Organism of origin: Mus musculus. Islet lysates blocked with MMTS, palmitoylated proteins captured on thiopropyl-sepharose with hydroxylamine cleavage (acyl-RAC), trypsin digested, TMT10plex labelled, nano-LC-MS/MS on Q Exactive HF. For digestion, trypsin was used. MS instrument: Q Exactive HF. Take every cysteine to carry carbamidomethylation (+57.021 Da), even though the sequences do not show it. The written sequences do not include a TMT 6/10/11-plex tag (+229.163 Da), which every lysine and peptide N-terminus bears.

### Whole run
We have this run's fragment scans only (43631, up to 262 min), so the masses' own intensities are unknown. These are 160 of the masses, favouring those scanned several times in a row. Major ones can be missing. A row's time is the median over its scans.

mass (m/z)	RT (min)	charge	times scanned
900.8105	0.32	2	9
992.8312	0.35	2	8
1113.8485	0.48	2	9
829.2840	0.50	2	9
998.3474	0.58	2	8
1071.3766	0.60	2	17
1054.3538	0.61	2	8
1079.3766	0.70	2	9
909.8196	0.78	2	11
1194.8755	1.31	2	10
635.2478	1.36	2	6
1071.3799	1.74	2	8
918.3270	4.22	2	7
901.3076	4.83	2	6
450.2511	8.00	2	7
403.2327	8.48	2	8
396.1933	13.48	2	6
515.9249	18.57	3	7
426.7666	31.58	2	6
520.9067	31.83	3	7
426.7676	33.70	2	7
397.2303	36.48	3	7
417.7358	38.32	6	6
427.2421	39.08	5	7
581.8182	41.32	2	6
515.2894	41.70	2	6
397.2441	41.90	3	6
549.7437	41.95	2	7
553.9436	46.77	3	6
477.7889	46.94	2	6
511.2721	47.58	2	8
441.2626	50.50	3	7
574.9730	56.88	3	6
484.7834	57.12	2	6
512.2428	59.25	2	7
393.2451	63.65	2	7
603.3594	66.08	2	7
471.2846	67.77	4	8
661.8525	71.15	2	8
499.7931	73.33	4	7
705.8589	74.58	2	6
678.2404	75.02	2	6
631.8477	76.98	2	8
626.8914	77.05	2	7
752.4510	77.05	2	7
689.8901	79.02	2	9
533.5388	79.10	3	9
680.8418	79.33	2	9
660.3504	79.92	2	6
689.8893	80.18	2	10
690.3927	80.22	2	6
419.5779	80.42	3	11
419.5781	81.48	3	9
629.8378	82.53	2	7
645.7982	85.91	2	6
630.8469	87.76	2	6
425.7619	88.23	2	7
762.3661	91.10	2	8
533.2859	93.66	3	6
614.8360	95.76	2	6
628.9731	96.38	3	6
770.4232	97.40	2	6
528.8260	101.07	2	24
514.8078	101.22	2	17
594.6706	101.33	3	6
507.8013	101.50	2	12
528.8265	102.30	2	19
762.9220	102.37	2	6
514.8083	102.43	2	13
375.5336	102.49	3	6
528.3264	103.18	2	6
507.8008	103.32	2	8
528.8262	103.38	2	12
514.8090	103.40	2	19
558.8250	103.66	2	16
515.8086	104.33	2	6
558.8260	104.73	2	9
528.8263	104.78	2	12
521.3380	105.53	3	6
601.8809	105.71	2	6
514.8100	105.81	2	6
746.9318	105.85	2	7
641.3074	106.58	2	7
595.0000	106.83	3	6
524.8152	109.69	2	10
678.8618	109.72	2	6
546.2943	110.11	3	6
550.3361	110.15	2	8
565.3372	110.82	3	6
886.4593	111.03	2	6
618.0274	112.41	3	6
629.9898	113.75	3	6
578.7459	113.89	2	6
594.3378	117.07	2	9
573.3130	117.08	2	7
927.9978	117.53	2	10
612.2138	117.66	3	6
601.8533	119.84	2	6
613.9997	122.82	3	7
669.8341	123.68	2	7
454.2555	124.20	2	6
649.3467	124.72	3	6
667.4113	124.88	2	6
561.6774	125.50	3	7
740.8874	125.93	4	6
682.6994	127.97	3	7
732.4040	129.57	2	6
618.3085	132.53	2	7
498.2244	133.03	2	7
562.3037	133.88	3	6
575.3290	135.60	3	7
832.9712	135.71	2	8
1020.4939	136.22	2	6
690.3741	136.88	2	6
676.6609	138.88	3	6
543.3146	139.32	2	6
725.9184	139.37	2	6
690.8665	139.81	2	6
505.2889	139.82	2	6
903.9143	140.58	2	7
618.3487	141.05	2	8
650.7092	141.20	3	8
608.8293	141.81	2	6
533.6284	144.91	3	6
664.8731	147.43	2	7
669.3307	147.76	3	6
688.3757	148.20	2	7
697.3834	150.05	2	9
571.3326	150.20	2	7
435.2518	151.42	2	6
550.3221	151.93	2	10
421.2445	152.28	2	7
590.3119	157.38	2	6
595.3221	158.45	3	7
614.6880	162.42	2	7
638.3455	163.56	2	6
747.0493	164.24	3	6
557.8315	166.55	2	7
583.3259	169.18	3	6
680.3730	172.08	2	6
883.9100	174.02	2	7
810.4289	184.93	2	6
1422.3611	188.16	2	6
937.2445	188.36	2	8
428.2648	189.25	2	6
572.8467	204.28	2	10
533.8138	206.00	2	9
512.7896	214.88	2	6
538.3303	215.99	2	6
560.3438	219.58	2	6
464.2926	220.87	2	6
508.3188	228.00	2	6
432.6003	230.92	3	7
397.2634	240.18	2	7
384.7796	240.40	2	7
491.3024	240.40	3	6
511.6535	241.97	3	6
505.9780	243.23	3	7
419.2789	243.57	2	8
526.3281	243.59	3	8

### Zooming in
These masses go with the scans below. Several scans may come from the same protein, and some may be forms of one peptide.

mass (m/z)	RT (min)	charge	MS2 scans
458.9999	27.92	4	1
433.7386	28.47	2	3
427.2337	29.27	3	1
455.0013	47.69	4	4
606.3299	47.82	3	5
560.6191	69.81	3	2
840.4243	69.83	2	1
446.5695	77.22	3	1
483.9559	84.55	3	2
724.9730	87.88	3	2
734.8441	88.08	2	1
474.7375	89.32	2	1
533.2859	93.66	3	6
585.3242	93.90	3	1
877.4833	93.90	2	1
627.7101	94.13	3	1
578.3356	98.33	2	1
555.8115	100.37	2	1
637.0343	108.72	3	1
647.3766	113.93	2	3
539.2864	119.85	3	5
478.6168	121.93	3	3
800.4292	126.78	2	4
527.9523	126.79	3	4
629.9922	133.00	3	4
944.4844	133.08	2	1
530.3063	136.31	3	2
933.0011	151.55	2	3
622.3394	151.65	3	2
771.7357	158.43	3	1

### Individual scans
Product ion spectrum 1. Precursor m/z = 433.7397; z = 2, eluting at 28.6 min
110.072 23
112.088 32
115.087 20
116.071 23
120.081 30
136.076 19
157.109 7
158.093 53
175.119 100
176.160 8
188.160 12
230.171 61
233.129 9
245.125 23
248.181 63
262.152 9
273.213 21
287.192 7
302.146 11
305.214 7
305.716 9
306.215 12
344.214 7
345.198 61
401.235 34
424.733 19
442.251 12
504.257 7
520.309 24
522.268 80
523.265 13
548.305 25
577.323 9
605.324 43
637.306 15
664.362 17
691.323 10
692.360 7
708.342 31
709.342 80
Matches: {"GGFGGSR": "highly likely, 95%"}
From: Heterogeneous nuclear ribonucleoprotein A1 (Hnrnpa1, P49312)
Ion assignments:
* 175.12 = y1
* 262.15 = y2
* 523.27 = y5
* 287.19 = b1
* 344.21 = b2
* 548.31 = b4
* 605.32 = b5
* 692.36 = b6
* 157.11 = y1-H2O
* 158.09 = y1-NH3
* 245.13 = y2-NH3
* 302.15 = y3-NH3
* 520.31 = a4
* 664.36 = a6
* 424.73 = prec-H2O 2+
* 112.09 = immonium R-NH3
* 120.08 = immonium F
* 230.17 = intact tag

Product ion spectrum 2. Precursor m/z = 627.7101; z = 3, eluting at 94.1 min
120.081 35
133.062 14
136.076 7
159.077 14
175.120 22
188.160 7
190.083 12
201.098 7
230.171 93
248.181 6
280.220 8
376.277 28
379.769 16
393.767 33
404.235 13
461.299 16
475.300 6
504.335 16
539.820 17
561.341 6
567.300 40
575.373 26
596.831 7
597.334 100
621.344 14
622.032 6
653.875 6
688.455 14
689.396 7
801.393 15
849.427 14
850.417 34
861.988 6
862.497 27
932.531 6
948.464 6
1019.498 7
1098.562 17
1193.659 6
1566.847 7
Matches: {"KAQYEDIAQK": "almost certain, 99%"}
Ion assignments:
* 376.28 = y1
* 504.34 = y2
* 575.37 = y3
* 688.46 = y4
* 932.53 = y6
* 393.77 = b3 2+
* 475.30 = b4 2+
* 539.82 = b5 2+
* 1193.66 = b6
* 597.33 = b6 2+
* 653.88 = b7 2+
* 689.40 = b8 2+
* 622.03 = prec-NH3 3+
* 136.08 = immonium Y
* 230.17 = intact tag

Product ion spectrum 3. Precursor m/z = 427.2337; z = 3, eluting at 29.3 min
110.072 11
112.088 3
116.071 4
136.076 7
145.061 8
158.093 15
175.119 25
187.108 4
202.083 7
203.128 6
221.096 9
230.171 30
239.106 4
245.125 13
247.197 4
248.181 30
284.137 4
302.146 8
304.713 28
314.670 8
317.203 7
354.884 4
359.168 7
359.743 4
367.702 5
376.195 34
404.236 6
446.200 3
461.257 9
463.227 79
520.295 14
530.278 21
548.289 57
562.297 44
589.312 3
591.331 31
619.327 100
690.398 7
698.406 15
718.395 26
Matches: {"SSGSAVVSGGSR": "almost certain, 99%"}
Ion assignments:
* 175.12 = y1
* 376.20 = y4
* 463.23 = y5
* 562.30 = y6
* 317.20 = b1
* 404.24 = b2
* 461.26 = b3
* 548.29 = b4
* 619.33 = b5
* 718.40 = b6
* 158.09 = y1-NH3
* 245.13 = y2-NH3
* 302.15 = y3-NH3
* 359.17 = y4-NH3
* 446.20 = y5-NH3
* 530.28 = b4-H2O
* 520.30 = a4
* 591.33 = a5
* 690.40 = a6
* 145.06 = internal SG
* 187.11 = internal VS
* 202.08 = internal SGG
* 112.09 = immonium R-NH3
* 230.17 = intact tag

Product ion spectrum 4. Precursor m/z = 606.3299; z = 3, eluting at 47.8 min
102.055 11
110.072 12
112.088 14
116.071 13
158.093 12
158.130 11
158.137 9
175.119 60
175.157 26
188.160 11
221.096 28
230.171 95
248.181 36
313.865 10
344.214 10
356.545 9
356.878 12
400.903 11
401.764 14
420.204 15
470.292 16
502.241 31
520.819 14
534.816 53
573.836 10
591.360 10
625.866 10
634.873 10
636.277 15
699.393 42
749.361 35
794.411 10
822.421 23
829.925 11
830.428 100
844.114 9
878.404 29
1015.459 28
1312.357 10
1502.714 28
Matches: {"NTKHEISEMNR": "almost certain, 99%"}
Ion assignments:
* 175.12 = y1
* 420.20 = y3
* 636.28 = y5
* 749.36 = y6
* 878.40 = y7
* 1015.46 = y8
* 344.21 = b1
* 401.76 = b3 2+
* 470.29 = b4 2+
* 534.82 = b5 2+
* 591.36 = b6 2+
* 634.87 = b7 2+
* 699.39 = b8 2+
* 158.09 = y1-NH3
* 625.87 = b7-H2O 2+
* 102.06 = immonium E
* 110.07 = immonium H
* 112.09 = immonium R-NH3
* 230.17 = intact tag

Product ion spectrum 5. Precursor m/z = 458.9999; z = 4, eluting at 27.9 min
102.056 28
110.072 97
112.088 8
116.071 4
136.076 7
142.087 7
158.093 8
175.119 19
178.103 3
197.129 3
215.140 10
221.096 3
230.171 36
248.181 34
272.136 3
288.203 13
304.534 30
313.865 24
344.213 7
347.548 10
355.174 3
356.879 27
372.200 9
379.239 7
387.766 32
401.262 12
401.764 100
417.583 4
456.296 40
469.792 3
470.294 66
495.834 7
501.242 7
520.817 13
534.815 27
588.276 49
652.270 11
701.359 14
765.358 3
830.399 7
Against scan 4, this peptide measures about 16.00 Da heavier. Recurring here: that scan's b1, b3 2+, b4 2+, b5 2+ and y1. Shifted by that mass: that scan's y5 to 652.27, y6 to 765.36.
Matches: {"NTKHEISEM[Oxidation]NR": "almost certain, 99%"}
Ion assignments:
* 175.12 = y1
* 652.27 = y5
* 765.36 = y6
* 344.21 = b1
* 401.76 = b3 2+
* 470.29 = b4 2+
* 313.87 = b4 3+
* 534.82 = b5 2+
* 356.88 = b5 3+
* 158.09 = y1-NH3
* 272.14 = y2-NH3
* 372.20 = y3-CH4SO
* 501.24 = y4-CH4SO
* 588.28 = y5-CH4SO
* 701.36 = y6-CH4SO
* 830.40 = y7-CH4SO
* 102.06 = immonium E
* 110.07 = immonium H
* 112.09 = immonium R-NH3
* 230.17 = intact tag

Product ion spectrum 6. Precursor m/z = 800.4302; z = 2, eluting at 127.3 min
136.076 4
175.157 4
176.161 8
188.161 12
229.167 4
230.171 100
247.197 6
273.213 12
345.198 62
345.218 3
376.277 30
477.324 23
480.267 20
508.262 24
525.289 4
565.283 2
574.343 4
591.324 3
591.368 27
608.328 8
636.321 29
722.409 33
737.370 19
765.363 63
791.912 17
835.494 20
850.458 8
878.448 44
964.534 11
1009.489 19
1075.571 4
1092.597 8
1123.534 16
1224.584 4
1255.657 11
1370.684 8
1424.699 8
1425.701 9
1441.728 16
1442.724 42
Matches: {"DYQELMNTK": "almost certain, 99%"}
Ion assignments:
* 376.28 = y1
* 477.32 = y2
* 591.37 = y3
* 722.41 = y4
* 835.49 = y5
* 964.53 = y6
* 1092.60 = y7
* 1255.66 = y8
* 345.20 = b1
* 508.26 = b2
* 636.32 = b3
* 765.36 = b4
* 878.45 = b5
* 1009.49 = b6
* 1123.53 = b7
* 1224.58 = b8
* 574.34 = y3-NH3
* 1075.57 = y7-NH3
* 480.27 = a2
* 608.33 = a3
* 737.37 = a4
* 850.46 = a5
* 791.91 = prec-NH3 2+
* 136.08 = immonium Y
* 230.17 = intact tag

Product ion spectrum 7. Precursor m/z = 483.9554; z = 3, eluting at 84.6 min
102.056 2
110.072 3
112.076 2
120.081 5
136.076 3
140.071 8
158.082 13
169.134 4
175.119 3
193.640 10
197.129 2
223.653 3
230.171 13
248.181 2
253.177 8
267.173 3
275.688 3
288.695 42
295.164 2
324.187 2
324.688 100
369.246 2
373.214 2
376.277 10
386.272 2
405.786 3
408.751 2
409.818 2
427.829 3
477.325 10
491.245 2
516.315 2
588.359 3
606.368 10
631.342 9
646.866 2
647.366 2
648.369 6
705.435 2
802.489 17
Matches: {"RFDPVETK": "almost certain, 99%"}
From: ERO1-like protein beta (Ero1b, Q8R2E9)
Ion assignments:
* 376.28 = y1
* 477.33 = y2
* 606.37 = y3
* 705.44 = y4
* 802.49 = y5
* 386.27 = b1
* 193.64 = b1 2+
* 267.17 = b2 2+
* 648.37 = b3
* 324.69 = b3 2+
* 373.21 = b4 2+
* 588.36 = y3-H2O
* 516.32 = b2-NH3
* 631.34 = b3-NH3
* 169.13 = internal PV-CO
* 197.13 = internal PV
* 102.06 = immonium E
* 120.08 = immonium F
* 230.17 = intact tag

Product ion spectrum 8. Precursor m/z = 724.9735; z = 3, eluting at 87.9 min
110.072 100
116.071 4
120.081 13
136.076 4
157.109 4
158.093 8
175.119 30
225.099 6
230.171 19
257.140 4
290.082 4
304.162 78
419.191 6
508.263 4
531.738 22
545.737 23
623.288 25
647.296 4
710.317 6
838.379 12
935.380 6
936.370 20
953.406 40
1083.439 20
Matches: {"YDDSQDHFCELDDER": "almost certain, 99%"}
From: ERO1-like protein beta (Ero1b, Q8R2E9)
Ion assignments:
* 175.12 = y1
* 304.16 = y2
* 419.19 = y3
* 647.30 = y5
* 936.37 = y7
* 1083.44 = y8
* 508.26 = b2
* 623.29 = b3
* 710.32 = b4
* 838.38 = b5
* 953.41 = b6
* 545.74 = b7 2+
* 935.38 = b13 2+
* 157.11 = y1-H2O
* 158.09 = y1-NH3
* 290.08 = internal CE
* 110.07 = immonium H
* 120.08 = immonium F
* 136.08 = immonium Y
* 230.17 = intact tag

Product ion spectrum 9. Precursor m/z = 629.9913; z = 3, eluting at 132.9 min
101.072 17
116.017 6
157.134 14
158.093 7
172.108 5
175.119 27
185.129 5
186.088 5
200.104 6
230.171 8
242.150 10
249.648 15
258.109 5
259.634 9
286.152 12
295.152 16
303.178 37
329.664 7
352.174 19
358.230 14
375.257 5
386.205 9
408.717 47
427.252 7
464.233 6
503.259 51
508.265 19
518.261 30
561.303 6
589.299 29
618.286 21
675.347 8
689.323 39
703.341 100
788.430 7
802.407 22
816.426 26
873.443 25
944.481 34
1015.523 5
Matches: {"QCANLQAAIADAEQR": "almost certain, 99%"}
Ion assignments:
* 175.12 = y1
* 303.18 = y2
* 503.26 = y4
* 618.29 = y5
* 689.32 = y6
* 802.41 = y7
* 873.44 = y8
* 358.23 = b1
* 518.26 = b2
* 589.30 = b3
* 703.34 = b4
* 816.43 = b5
* 944.48 = b6
* 1015.52 = b7
* 158.09 = y1-NH3
* 286.15 = y2-NH3
* 464.23 = y9-NH3 2+
* 561.30 = a3
* 675.35 = a4
* 788.43 = a5
* 157.13 = internal AI-CO
* 172.11 = internal QA-CO
* 185.13 = internal AI
* 186.09 = internal AN
* 200.10 = internal QA
* 242.15 = internal LQ
* 258.11 = internal EQ
* 101.07 = immonium Q
* 230.17 = intact tag

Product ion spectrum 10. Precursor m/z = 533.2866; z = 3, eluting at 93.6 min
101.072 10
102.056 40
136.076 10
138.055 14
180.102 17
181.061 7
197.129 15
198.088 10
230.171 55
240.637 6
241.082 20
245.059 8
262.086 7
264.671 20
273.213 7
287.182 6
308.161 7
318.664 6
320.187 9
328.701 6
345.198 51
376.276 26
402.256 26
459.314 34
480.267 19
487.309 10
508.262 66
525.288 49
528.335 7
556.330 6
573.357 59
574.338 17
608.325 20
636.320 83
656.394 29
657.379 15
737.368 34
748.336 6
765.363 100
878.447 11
Relative to scan 6, the neutral mass is about 2.01 Da lighter. Recurring here: scan 6's b1, b2, b3, b4, b5 and y1.
Matches: {"DYQELM[Oxidation]NT[Dehydrated]K": "highly likely, 90%"}
Ion assignments:
* 376.28 = y1
* 459.31 = y2
* 573.36 = y3
* 287.18 = y3 2+
* 345.20 = b1
* 508.26 = b2
* 636.32 = b3
* 765.36 = b4
* 878.45 = b5
* 556.33 = y3-NH3
* 656.39 = y4-CH4SO
* 748.34 = b4-NH3
* 480.27 = a2
* 608.33 = a3
* 737.37 = a4
* 198.09 = internal NT[Dehydrated]
* 262.09 = internal M[Oxidation]N
* 101.07 = immonium Q
* 102.06 = immonium E
* 136.08 = immonium Y
* 230.17 = intact tag

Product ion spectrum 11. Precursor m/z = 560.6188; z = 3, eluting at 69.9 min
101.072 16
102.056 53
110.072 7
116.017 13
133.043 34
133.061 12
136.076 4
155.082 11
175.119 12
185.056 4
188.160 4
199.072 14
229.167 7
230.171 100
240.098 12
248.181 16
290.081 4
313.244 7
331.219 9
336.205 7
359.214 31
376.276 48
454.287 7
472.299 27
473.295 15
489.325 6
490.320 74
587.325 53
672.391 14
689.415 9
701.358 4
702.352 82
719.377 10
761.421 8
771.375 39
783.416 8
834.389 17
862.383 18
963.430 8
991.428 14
Matches: {"ELDDCEQANK": "almost certain, 99%"}
From: ERO1-like protein beta (Ero1b, Q8R2E9)
Ion assignments:
* 376.28 = y1
* 490.32 = y2
* 689.42 = y4
* 359.21 = b1
* 472.30 = b2
* 587.33 = b3
* 702.35 = b4
* 862.38 = b5
* 991.43 = b6
* 473.30 = y2-NH3
* 672.39 = y4-NH3
* 454.29 = b2-H2O
* 331.22 = a1
* 834.39 = a5
* 963.43 = a6
* 290.08 = internal CE
* 101.07 = immonium Q
* 102.06 = immonium E
* 133.04 = immonium C(cam)
* 230.17 = intact tag

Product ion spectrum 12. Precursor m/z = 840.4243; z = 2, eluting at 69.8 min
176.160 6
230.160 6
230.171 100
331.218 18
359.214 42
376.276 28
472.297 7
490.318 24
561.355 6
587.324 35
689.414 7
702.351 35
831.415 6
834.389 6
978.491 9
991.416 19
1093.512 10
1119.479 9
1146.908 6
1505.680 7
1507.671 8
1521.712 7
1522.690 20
The same neutral mass as scan 11, in a different charge state and at about the same time. The peaks in common include scan 11's b1, b2, b3, b4, b6, y1, y2 and y4.
Matches: {"ELDDCEQANK": "almost certain, 99%"}
From: ERO1-like protein beta (Ero1b, Q8R2E9)
Ion assignments:
* 376.28 = y1
* 490.32 = y2
* 561.36 = y3
* 689.41 = y4
* 978.49 = y6
* 1093.51 = y7
* 359.21 = b1
* 472.30 = b2
* 587.32 = b3
* 702.35 = b4
* 991.42 = b6
* 1119.48 = b7
* 331.22 = a1
* 831.42 = prec-H2O 2+
* 230.17 = intact tag

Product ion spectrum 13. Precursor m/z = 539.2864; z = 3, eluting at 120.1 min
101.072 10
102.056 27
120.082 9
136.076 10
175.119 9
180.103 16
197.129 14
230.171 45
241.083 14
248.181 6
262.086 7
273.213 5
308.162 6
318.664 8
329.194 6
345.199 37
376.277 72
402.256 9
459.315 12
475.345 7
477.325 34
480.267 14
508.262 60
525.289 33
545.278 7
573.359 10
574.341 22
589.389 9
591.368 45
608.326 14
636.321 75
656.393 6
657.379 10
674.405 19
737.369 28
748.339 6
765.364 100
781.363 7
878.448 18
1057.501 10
Relative to scan 6, this peptide measures about 15.99 Da heavier. The peaks in common include that scan's b1, b2, b3, b4, b5, y1, y2 and y3.
Matches: {"DYQELM[Oxidation]NTK": "almost certain, 99%"}
Ion assignments:
* 376.28 = y1
* 477.33 = y2
* 591.37 = y3
* 345.20 = b1
* 508.26 = b2
* 636.32 = b3
* 765.36 = b4
* 878.45 = b5
* 459.32 = y2-H2O
* 573.36 = y3-H2O
* 574.34 = y3-NH3
* 674.41 = y4-CH4SO
* 748.34 = b4-NH3
* 480.27 = a2
* 608.33 = a3
* 737.37 = a4
* 262.09 = internal M[Oxidation]N
* 101.07 = immonium Q
* 102.06 = immonium E
* 136.08 = immonium Y
* 230.17 = intact tag

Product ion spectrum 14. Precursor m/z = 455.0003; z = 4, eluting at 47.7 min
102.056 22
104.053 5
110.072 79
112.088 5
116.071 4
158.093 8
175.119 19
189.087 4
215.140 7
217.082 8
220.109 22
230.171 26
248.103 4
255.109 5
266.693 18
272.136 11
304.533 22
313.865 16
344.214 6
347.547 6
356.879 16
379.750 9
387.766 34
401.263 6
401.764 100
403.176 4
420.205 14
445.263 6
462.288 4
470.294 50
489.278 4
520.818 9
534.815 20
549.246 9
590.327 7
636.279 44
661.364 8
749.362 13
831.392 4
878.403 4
Same neutral mass as scan 4, in a different charge state and at about the same time. Shared peaks include scan 4's b3 2+, b4 2+, b5 2+, y1, y3, y5, y6 and y7.
Matches: {"NTKHEISEMNR": "almost certain, 99%"}
Ion assignments:
* 175.12 = y1
* 420.21 = y3
* 549.25 = y4
* 636.28 = y5
* 749.36 = y6
* 878.40 = y7
* 344.21 = b1
* 445.26 = b2
* 401.76 = b3 2+
* 470.29 = b4 2+
* 313.87 = b4 3+
* 534.82 = b5 2+
* 356.88 = b5 3+
* 158.09 = y1-NH3
* 272.14 = y2-NH3
* 403.18 = y3-NH3
* 189.09 = internal SE-CO
* 217.08 = internal SE
* 102.06 = immonium E
* 104.05 = immonium M
* 110.07 = immonium H
* 112.09 = immonium R-NH3
* 230.17 = intact tag

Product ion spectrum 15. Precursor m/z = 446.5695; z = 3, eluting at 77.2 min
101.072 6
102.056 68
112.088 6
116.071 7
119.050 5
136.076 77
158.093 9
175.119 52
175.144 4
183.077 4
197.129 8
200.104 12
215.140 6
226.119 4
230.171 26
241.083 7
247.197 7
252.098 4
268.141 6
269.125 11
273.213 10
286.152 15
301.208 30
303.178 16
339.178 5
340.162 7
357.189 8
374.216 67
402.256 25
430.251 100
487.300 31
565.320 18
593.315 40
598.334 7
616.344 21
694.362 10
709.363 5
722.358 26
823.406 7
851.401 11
Matches: {"AQ[Deamidated]YEEIAQR": "almost certain, 99%"}
Ion assignments:
* 175.12 = y1
* 303.18 = y2
* 374.22 = y3
* 487.30 = y4
* 616.34 = y5
* 301.21 = b1
* 430.25 = b2
* 593.32 = b3
* 722.36 = b4
* 851.40 = b5
* 158.09 = y1-NH3
* 286.15 = y2-NH3
* 357.19 = y3-NH3
* 598.33 = y5-H2O
* 273.21 = a1
* 402.26 = a2
* 565.32 = a3
* 694.36 = a4
* 823.41 = a5
* 200.10 = internal AQ
* 101.07 = immonium Q
* 102.06 = immonium E
* 112.09 = immonium R-NH3
* 136.08 = immonium Y
* 230.17 = intact tag

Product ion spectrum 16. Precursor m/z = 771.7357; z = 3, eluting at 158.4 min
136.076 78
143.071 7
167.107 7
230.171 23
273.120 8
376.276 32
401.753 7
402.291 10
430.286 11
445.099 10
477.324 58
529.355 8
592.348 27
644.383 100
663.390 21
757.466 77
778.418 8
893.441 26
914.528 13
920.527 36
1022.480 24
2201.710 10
Matches: {"SIVDLYTGNVEDDADTK": "almost certain, 99%"}
From: ERO1-like protein beta (Ero1b, Q8R2E9)
Ion assignments:
* 376.28 = y1
* 477.32 = y2
* 592.35 = y3
* 663.39 = y4
* 778.42 = y5
* 893.44 = y6
* 1022.48 = y7
* 430.29 = b2
* 529.36 = b3
* 644.38 = b4
* 757.47 = b5
* 920.53 = b6
* 402.29 = a2
* 273.12 = internal TGN
* 136.08 = immonium Y
* 230.17 = intact tag

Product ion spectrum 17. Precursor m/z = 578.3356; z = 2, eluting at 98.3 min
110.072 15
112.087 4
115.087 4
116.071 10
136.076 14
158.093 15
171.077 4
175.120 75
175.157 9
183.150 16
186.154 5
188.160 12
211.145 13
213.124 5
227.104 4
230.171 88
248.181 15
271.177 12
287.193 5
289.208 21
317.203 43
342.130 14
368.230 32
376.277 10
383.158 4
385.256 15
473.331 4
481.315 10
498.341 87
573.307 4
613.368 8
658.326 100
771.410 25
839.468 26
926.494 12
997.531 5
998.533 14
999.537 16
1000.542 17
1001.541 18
Matches: {"SPEDLPLR": "almost certain, 99%"}
From: Wolframin (Wfs1, P56695)
Ion assignments:
* 175.12 = y1
* 385.26 = y3
* 498.34 = y4
* 613.37 = y5
* 839.47 = y7
* 317.20 = b1
* 658.33 = b4
* 771.41 = b5
* 158.09 = y1-NH3
* 271.18 = y2-NH3
* 368.23 = y3-NH3
* 481.32 = y4-NH3
* 289.21 = a1
* 183.15 = internal LP-CO
* 211.15 = internal LP
* 227.10 = internal PE
* 342.13 = internal PED
* 112.09 = immonium R-NH3
* 230.17 = intact tag

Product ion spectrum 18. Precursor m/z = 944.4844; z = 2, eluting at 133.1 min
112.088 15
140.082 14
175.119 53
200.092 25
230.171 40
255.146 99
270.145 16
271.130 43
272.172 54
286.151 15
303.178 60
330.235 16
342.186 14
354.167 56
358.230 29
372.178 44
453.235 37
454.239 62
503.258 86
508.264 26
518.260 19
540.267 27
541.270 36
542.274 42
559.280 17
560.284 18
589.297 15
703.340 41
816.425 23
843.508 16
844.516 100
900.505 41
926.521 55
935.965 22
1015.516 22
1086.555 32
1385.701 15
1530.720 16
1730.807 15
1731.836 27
The same neutral mass as scan 9, in a different charge state and at about the same time. Shared peaks include that scan's b2, b3, b4, b5, b7, y1, y2 and y4.
Matches: {"QCANLQAAIADAEQR": "almost certain, 99%"}
Ion assignments:
* 175.12 = y1
* 303.18 = y2
* 503.26 = y4
* 1530.72 = y14
* 358.23 = b1
* 518.26 = b2
* 589.30 = b3
* 703.34 = b4
* 816.43 = b5
* 1015.52 = b7
* 1086.56 = b8
* 1385.70 = b11
* 286.15 = y2-NH3
* 330.24 = a1
* 935.97 = prec-NH3 2+
* 112.09 = immonium R-NH3
* 230.17 = intact tag

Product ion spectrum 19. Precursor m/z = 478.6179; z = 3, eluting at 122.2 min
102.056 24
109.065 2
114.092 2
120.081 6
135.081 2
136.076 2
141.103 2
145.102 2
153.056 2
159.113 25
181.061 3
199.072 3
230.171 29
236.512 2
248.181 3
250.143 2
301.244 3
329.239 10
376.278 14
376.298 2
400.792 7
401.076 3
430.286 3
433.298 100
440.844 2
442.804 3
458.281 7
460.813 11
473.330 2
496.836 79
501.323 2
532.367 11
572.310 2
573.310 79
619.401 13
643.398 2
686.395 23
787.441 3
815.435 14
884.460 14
Matches: {"VEDLESVGK": "almost certain, 99%"}
Ion assignments:
* 376.28 = y1
* 433.30 = y2
* 532.37 = y3
* 619.40 = y4
* 329.24 = b1
* 458.28 = b2
* 573.31 = b3
* 686.40 = b4
* 815.44 = b5
* 884.46 = b6-H2O
* 301.24 = a1
* 430.29 = a2
* 787.44 = a5
* 102.06 = immonium E
* 230.17 = intact tag

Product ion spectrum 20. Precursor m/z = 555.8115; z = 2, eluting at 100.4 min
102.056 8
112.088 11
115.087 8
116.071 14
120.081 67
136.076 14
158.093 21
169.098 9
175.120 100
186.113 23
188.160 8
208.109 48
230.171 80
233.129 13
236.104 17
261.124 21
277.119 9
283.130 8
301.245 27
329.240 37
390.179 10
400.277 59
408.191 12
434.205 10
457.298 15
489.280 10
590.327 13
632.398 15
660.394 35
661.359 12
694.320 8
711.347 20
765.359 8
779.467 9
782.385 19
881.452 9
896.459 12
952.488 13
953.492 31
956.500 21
Matches: {"VAPYFER": "almost certain, 98%"}
From: ERO1-like protein beta (Ero1b, Q8R2E9)
Ion assignments:
* 175.12 = y1
* 711.35 = y5
* 782.39 = y6
* 329.24 = b1
* 400.28 = b2
* 660.39 = b4
* 158.09 = y1-NH3
* 434.21 = y3-NH3
* 694.32 = y5-NH3
* 765.36 = y6-NH3
* 301.25 = a1
* 632.40 = a4
* 169.10 = internal AP
* 233.13 = internal PY-CO
* 261.12 = internal PY
* 277.12 = internal FE
* 408.19 = internal PYF
* 102.06 = immonium E
* 112.09 = immonium R-NH3
* 120.08 = immonium F
* 136.08 = immonium Y
* 230.17 = intact tag

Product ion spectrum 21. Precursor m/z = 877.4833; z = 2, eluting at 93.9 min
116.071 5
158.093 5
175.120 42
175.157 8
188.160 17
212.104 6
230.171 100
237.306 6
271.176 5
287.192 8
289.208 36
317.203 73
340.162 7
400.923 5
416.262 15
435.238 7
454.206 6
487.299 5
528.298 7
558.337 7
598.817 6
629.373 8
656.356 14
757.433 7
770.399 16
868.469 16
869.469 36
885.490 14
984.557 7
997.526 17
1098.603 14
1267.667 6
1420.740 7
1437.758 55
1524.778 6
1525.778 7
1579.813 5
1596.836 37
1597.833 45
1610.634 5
Matches: {"SPNQNVQQAAAGALR": "almost certain, 99%"}
Ion assignments:
* 175.12 = y1
* 416.26 = y4
* 487.30 = y5
* 558.34 = y6
* 629.37 = y7
* 757.43 = y8
* 885.49 = y9
* 984.56 = y10
* 1098.60 = y11
* 1437.76 = y14
* 317.20 = b1
* 528.30 = b3
* 656.36 = b4
* 770.40 = b5
* 869.47 = b6
* 997.53 = b7
* 1267.67 = b10
* 158.09 = y1-NH3
* 271.18 = y2-NH3
* 1420.74 = y14-NH3
* 289.21 = a1
* 868.47 = prec-H2O 2+
* 212.10 = internal PN
* 340.16 = internal PNQ
* 454.21 = internal PNQN
* 230.17 = intact tag

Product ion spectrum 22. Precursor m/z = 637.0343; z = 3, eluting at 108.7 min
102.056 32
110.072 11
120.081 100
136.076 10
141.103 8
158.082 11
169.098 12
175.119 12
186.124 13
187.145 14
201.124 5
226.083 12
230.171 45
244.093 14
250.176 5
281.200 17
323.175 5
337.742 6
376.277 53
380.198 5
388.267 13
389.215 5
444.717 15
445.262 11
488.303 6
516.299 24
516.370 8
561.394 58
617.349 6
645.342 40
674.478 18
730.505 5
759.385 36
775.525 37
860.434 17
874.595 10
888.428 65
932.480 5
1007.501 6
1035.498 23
Matches: no confident match

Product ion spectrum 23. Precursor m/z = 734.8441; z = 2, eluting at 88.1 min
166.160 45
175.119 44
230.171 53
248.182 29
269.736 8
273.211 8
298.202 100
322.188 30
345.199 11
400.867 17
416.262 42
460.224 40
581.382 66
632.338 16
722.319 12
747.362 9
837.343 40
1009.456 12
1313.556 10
Matches: {"DDFDDTDQLR": "almost certain, 99%"}
From: NEDD4 family-interacting protein 1 (Ndfip1, Q8R0W6)
Ion assignments:
* 175.12 = y1
* 416.26 = y3
* 632.34 = y5
* 747.36 = y6
* 1009.46 = y8
* 345.20 = b1
* 460.22 = b2
* 722.32 = b4
* 837.34 = b5
* 230.17 = intact tag

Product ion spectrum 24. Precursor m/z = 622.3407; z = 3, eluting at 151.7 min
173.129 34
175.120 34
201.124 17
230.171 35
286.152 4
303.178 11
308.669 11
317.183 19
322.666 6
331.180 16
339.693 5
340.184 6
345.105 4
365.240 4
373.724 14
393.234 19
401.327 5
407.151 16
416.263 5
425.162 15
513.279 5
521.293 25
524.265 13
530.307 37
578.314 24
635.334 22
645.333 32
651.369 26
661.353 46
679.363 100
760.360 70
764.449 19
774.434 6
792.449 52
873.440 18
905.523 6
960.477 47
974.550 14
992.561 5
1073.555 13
Matches: {"YQGTILSIDDNLQR": "almost certain, 99%"}
Ion assignments:
* 175.12 = y1
* 303.18 = y2
* 416.26 = y3
* 530.31 = y4
* 645.33 = y5
* 760.36 = y6
* 873.44 = y7
* 960.48 = y8
* 1073.56 = y9
* 393.23 = b1
* 521.29 = b2
* 578.31 = b3
* 679.36 = b4
* 792.45 = b5
* 905.52 = b6
* 992.56 = b7
* 286.15 = y2-NH3
* 513.28 = y4-NH3
* 661.35 = b4-H2O
* 774.43 = b5-H2O
* 974.55 = b7-H2O
* 365.24 = a1
* 651.37 = a4
* 764.45 = a5
* 173.13 = internal LS-CO
* 201.12 = internal LS
* 345.11 = internal DDN
* 230.17 = intact tag

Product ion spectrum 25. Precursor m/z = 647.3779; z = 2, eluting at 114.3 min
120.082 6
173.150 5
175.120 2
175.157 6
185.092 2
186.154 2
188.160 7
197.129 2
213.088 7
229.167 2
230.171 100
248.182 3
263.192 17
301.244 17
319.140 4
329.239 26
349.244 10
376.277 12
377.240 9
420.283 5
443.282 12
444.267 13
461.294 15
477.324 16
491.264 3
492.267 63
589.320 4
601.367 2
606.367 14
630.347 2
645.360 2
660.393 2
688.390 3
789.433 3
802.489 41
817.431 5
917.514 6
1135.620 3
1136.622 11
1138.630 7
Compared with scan 7, this peptide measures about 156.10 Da lighter. Shared peaks include that scan's y1, y2, y3 and y5. Shifted by that mass: scan 7's b3 to 492.27 (b2 here).
Matches: {"FDPVETK": "almost certain, 99%"}
From: ERO1-like protein beta (Ero1b, Q8R2E9)
Ion assignments:
* 376.28 = y1
* 477.32 = y2
* 606.37 = y3
* 802.49 = y5
* 917.51 = y6
* 377.24 = b1
* 492.27 = b2
* 589.32 = b3
* 688.39 = b4
* 817.43 = b5
* 349.24 = a1
* 660.39 = a4
* 789.43 = a5
* 185.09 = internal DP-CO
* 197.13 = internal PV
* 213.09 = internal DP
* 120.08 = immonium F
* 230.17 = intact tag

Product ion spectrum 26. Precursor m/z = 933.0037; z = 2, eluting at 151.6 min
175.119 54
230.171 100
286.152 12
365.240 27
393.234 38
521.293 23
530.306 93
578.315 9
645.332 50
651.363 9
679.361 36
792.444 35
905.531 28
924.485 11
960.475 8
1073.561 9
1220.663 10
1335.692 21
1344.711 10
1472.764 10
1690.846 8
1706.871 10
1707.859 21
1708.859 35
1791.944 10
The same neutral mass as scan 24, at another charge and at about the same time. Recurring here: scan 24's b4, b5, b6, y1, y4, y5, y8 and y9.
Matches: {"YQGTILSIDDNLQR": "almost certain, 99%"}
Ion assignments:
* 175.12 = y1
* 530.31 = y4
* 645.33 = y5
* 960.48 = y8
* 1073.56 = y9
* 1344.71 = y12
* 1472.76 = y13
* 393.23 = b1
* 521.29 = b2
* 578.32 = b3
* 679.36 = b4
* 792.44 = b5
* 905.53 = b6
* 1220.66 = b9
* 1335.69 = b10
* 286.15 = y2-NH3
* 365.24 = a1
* 651.36 = a4
* 924.49 = prec-NH3 2+
* 230.17 = intact tag

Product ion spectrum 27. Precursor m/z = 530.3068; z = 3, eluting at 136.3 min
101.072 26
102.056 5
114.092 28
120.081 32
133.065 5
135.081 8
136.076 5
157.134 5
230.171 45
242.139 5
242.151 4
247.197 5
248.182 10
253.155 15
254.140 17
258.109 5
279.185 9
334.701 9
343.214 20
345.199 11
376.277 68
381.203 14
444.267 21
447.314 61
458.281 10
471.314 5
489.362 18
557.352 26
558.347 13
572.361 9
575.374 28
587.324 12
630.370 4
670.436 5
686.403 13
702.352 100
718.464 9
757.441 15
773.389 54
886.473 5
Matches: {"DLEDALQQAK": "almost certain, 99%"}
Ion assignments:
* 376.28 = y1
* 447.31 = y2
* 575.37 = y3
* 345.20 = b1
* 458.28 = b2
* 587.32 = b3
* 702.35 = b4
* 773.39 = b5
* 886.47 = b6
* 558.35 = y3-NH3
* 686.40 = y4-NH3
* 242.15 = internal LQ
* 101.07 = immonium Q
* 102.06 = immonium E
* 230.17 = intact tag

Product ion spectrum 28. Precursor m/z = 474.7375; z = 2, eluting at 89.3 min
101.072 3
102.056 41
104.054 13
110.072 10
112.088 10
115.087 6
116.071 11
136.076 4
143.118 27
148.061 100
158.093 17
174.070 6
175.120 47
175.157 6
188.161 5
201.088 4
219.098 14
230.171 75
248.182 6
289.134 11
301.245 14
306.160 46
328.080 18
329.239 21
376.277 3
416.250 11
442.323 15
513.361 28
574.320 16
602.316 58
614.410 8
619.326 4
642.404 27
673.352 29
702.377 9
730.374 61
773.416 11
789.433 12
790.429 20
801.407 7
Matches: {"WGEAGAE": "highly likely, 95%"}
From: Glyceraldehyde-3-phosphate dehydrogenase (Gapdh, P16858)
Ion assignments:
* 148.06 = y1
* 219.10 = y2
* 416.25 = b1
* 602.32 = b3
* 673.35 = b4
* 730.37 = b5
* 801.41 = b6
* 201.09 = y2-H2O
* 574.32 = a3
* 702.38 = a5
* 773.42 = a6
* 102.06 = immonium E
* 230.17 = intact tag

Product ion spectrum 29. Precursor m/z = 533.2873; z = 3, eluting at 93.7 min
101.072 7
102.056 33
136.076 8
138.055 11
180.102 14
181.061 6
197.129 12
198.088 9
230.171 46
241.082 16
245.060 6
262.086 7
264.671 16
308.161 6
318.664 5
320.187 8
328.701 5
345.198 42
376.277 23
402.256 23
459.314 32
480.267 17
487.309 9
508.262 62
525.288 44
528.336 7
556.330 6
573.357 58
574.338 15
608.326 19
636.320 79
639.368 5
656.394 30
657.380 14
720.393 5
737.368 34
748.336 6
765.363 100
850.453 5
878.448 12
The same precursor as scan 10 and at about the same time. Shared peaks include scan 10's b1, b2, b3, b4, b5, y1, y2 and y3.
Matches: {"DYQELM[Oxidation]NT[Dehydrated]K": "highly likely, 90%"}
Ion assignments:
* 376.28 = y1
* 459.31 = y2
* 573.36 = y3
* 720.39 = y4
* 345.20 = b1
* 508.26 = b2
* 636.32 = b3
* 765.36 = b4
* 878.45 = b5
* 556.33 = y3-NH3
* 656.39 = y4-CH4SO
* 748.34 = b4-NH3
* 480.27 = a2
* 608.33 = a3
* 737.37 = a4
* 850.45 = a5
* 198.09 = internal NT[Dehydrated]
* 262.09 = internal M[Oxidation]N
* 101.07 = immonium Q
* 102.06 = immonium E
* 136.08 = immonium Y
* 230.17 = intact tag

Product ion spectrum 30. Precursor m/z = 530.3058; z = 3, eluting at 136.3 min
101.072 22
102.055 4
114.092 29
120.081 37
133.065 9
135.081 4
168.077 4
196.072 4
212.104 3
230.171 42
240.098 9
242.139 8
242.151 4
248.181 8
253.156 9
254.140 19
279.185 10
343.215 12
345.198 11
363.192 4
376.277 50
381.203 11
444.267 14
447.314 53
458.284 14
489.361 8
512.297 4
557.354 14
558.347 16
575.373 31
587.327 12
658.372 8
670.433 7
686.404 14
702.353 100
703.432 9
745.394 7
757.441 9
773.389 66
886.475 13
Same precursor as scan 27 and at about the same time. The peaks in common include scan 27's b2, b3, b4, b5, b6, y1, y2 and y3.
Matches: {"DLEDALQQAK": "almost certain, 99%"}
Ion assignments:
* 376.28 = y1
* 447.31 = y2
* 575.37 = y3
* 703.43 = y4
* 345.20 = b1
* 458.28 = b2
* 587.33 = b3
* 702.35 = b4
* 773.39 = b5
* 886.48 = b6
* 558.35 = y3-NH3
* 686.40 = y4-NH3
* 745.39 = a5
* 242.15 = internal LQ
* 101.07 = immonium Q
* 102.06 = immonium E
* 230.17 = intact tag

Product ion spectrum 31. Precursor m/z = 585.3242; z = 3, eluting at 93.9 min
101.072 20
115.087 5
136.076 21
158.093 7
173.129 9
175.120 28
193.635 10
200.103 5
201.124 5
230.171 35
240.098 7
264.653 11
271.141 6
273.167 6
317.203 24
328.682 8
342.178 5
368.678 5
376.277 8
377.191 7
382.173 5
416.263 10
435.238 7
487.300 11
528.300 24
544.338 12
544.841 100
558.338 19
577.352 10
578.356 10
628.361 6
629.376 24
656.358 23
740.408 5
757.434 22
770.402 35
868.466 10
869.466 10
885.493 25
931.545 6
Same neutral mass as scan 21, at another charge and at about the same time. Recurring here: scan 21's b6, y1, y4, y5, y6, y7, y8 and y9.
Matches: {"SPNQNVQQAAAGALR": "almost certain, 99%"}
Ion assignments:
* 175.12 = y1
* 416.26 = y4
* 487.30 = y5
* 558.34 = y6
* 629.38 = y7
* 757.43 = y8
* 885.49 = y9
* 317.20 = b1
* 528.30 = b3
* 656.36 = b4
* 770.40 = b5
* 869.47 = b6
* 158.09 = y1-NH3
* 740.41 = y8-NH3
* 868.47 = y9-NH3
* 628.36 = a4
* 200.10 = internal QA
* 271.14 = internal QAA
* 342.18 = internal QNV
* 101.07 = immonium Q
* 230.17 = intact tag

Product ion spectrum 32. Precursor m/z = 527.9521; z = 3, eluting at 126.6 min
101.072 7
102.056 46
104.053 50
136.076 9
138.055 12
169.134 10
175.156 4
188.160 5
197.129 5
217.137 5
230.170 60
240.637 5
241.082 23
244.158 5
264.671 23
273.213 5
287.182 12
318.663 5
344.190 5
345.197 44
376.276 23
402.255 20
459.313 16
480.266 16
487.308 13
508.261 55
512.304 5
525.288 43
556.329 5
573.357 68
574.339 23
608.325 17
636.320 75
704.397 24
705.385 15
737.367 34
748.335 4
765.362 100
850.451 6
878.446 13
Against scan 10, this peptide measures about 16.00 Da lighter. Shared peaks include scan 10's b2, b3, b4, b5, y1, y2, y3 and y3 2+.
Matches: {"DYQELMNT[Dehydrated]K": "highly likely, 90%"}
Ion assignments:
* 376.28 = y1
* 459.31 = y2
* 573.36 = y3
* 287.18 = y3 2+
* 704.40 = y4
* 345.20 = b1
* 508.26 = b2
* 636.32 = b3
* 765.36 = b4
* 878.45 = b5
* 556.33 = y3-NH3
* 344.19 = y4-NH3 2+
* 748.34 = b4-NH3
* 480.27 = a2
* 608.33 = a3
* 737.37 = a4
* 850.45 = a5
* 101.07 = immonium Q
* 102.06 = immonium E
* 104.05 = immonium M
* 136.08 = immonium Y
* 230.17 = intact tag

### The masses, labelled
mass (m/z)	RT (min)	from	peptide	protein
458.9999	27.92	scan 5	NTKHEISEM[Oxidation]NR	-
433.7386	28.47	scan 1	GGFGGSR	Hnrnpa1
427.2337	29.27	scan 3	SSGSAVVSGGSR	-
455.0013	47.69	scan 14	NTKHEISEMNR	-
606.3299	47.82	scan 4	NTKHEISEMNR	-
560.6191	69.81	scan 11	ELDDCEQANK	Ero1b
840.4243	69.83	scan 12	ELDDCEQANK	Ero1b
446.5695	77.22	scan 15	AQ[Deamidated]YEEIAQR	-
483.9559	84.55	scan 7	RFDPVETK	Ero1b
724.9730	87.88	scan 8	YDDSQDHFCELDDER	Ero1b
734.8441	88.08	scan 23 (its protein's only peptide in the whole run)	DDFDDTDQLR	Ndfip1 (rests on one peptide)
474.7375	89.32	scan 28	WGEAGAE	Gapdh
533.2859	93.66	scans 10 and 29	DYQELM[Oxidation]NT[Dehydrated]K	-
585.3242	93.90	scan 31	SPNQNVQQAAAGALR	-
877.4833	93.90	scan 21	SPNQNVQQAAAGALR	-
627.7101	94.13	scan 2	KAQYEDIAQK	-
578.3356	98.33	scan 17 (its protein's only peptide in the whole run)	SPEDLPLR	Wfs1 (rests on one peptide)
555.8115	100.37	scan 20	VAPYFER	Ero1b
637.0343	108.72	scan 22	not assigned	-
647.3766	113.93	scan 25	FDPVETK	Ero1b
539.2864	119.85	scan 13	DYQELM[Oxidation]NTK	-
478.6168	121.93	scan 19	VEDLESVGK	-
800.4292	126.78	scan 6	DYQELMNTK	-
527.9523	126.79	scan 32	DYQELMNT[Dehydrated]K	-
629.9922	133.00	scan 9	QCANLQAAIADAEQR	-
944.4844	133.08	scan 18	QCANLQAAIADAEQR	-
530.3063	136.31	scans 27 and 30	DLEDALQQAK	-
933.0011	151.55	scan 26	YQGTILSIDDNLQR	-
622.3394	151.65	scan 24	YQGTILSIDDNLQR	-
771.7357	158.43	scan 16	SIVDLYTGNVEDDADTK	Ero1b

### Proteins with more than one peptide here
- Scans 7, 8, 11, 12, 16, 20 and 25: 6 peptides of ERO1-like protein beta (Ero1b, Q8R2E9). These scans cover residues 126-135, 157-171, 286-293 and 317-340 of its 467 residues.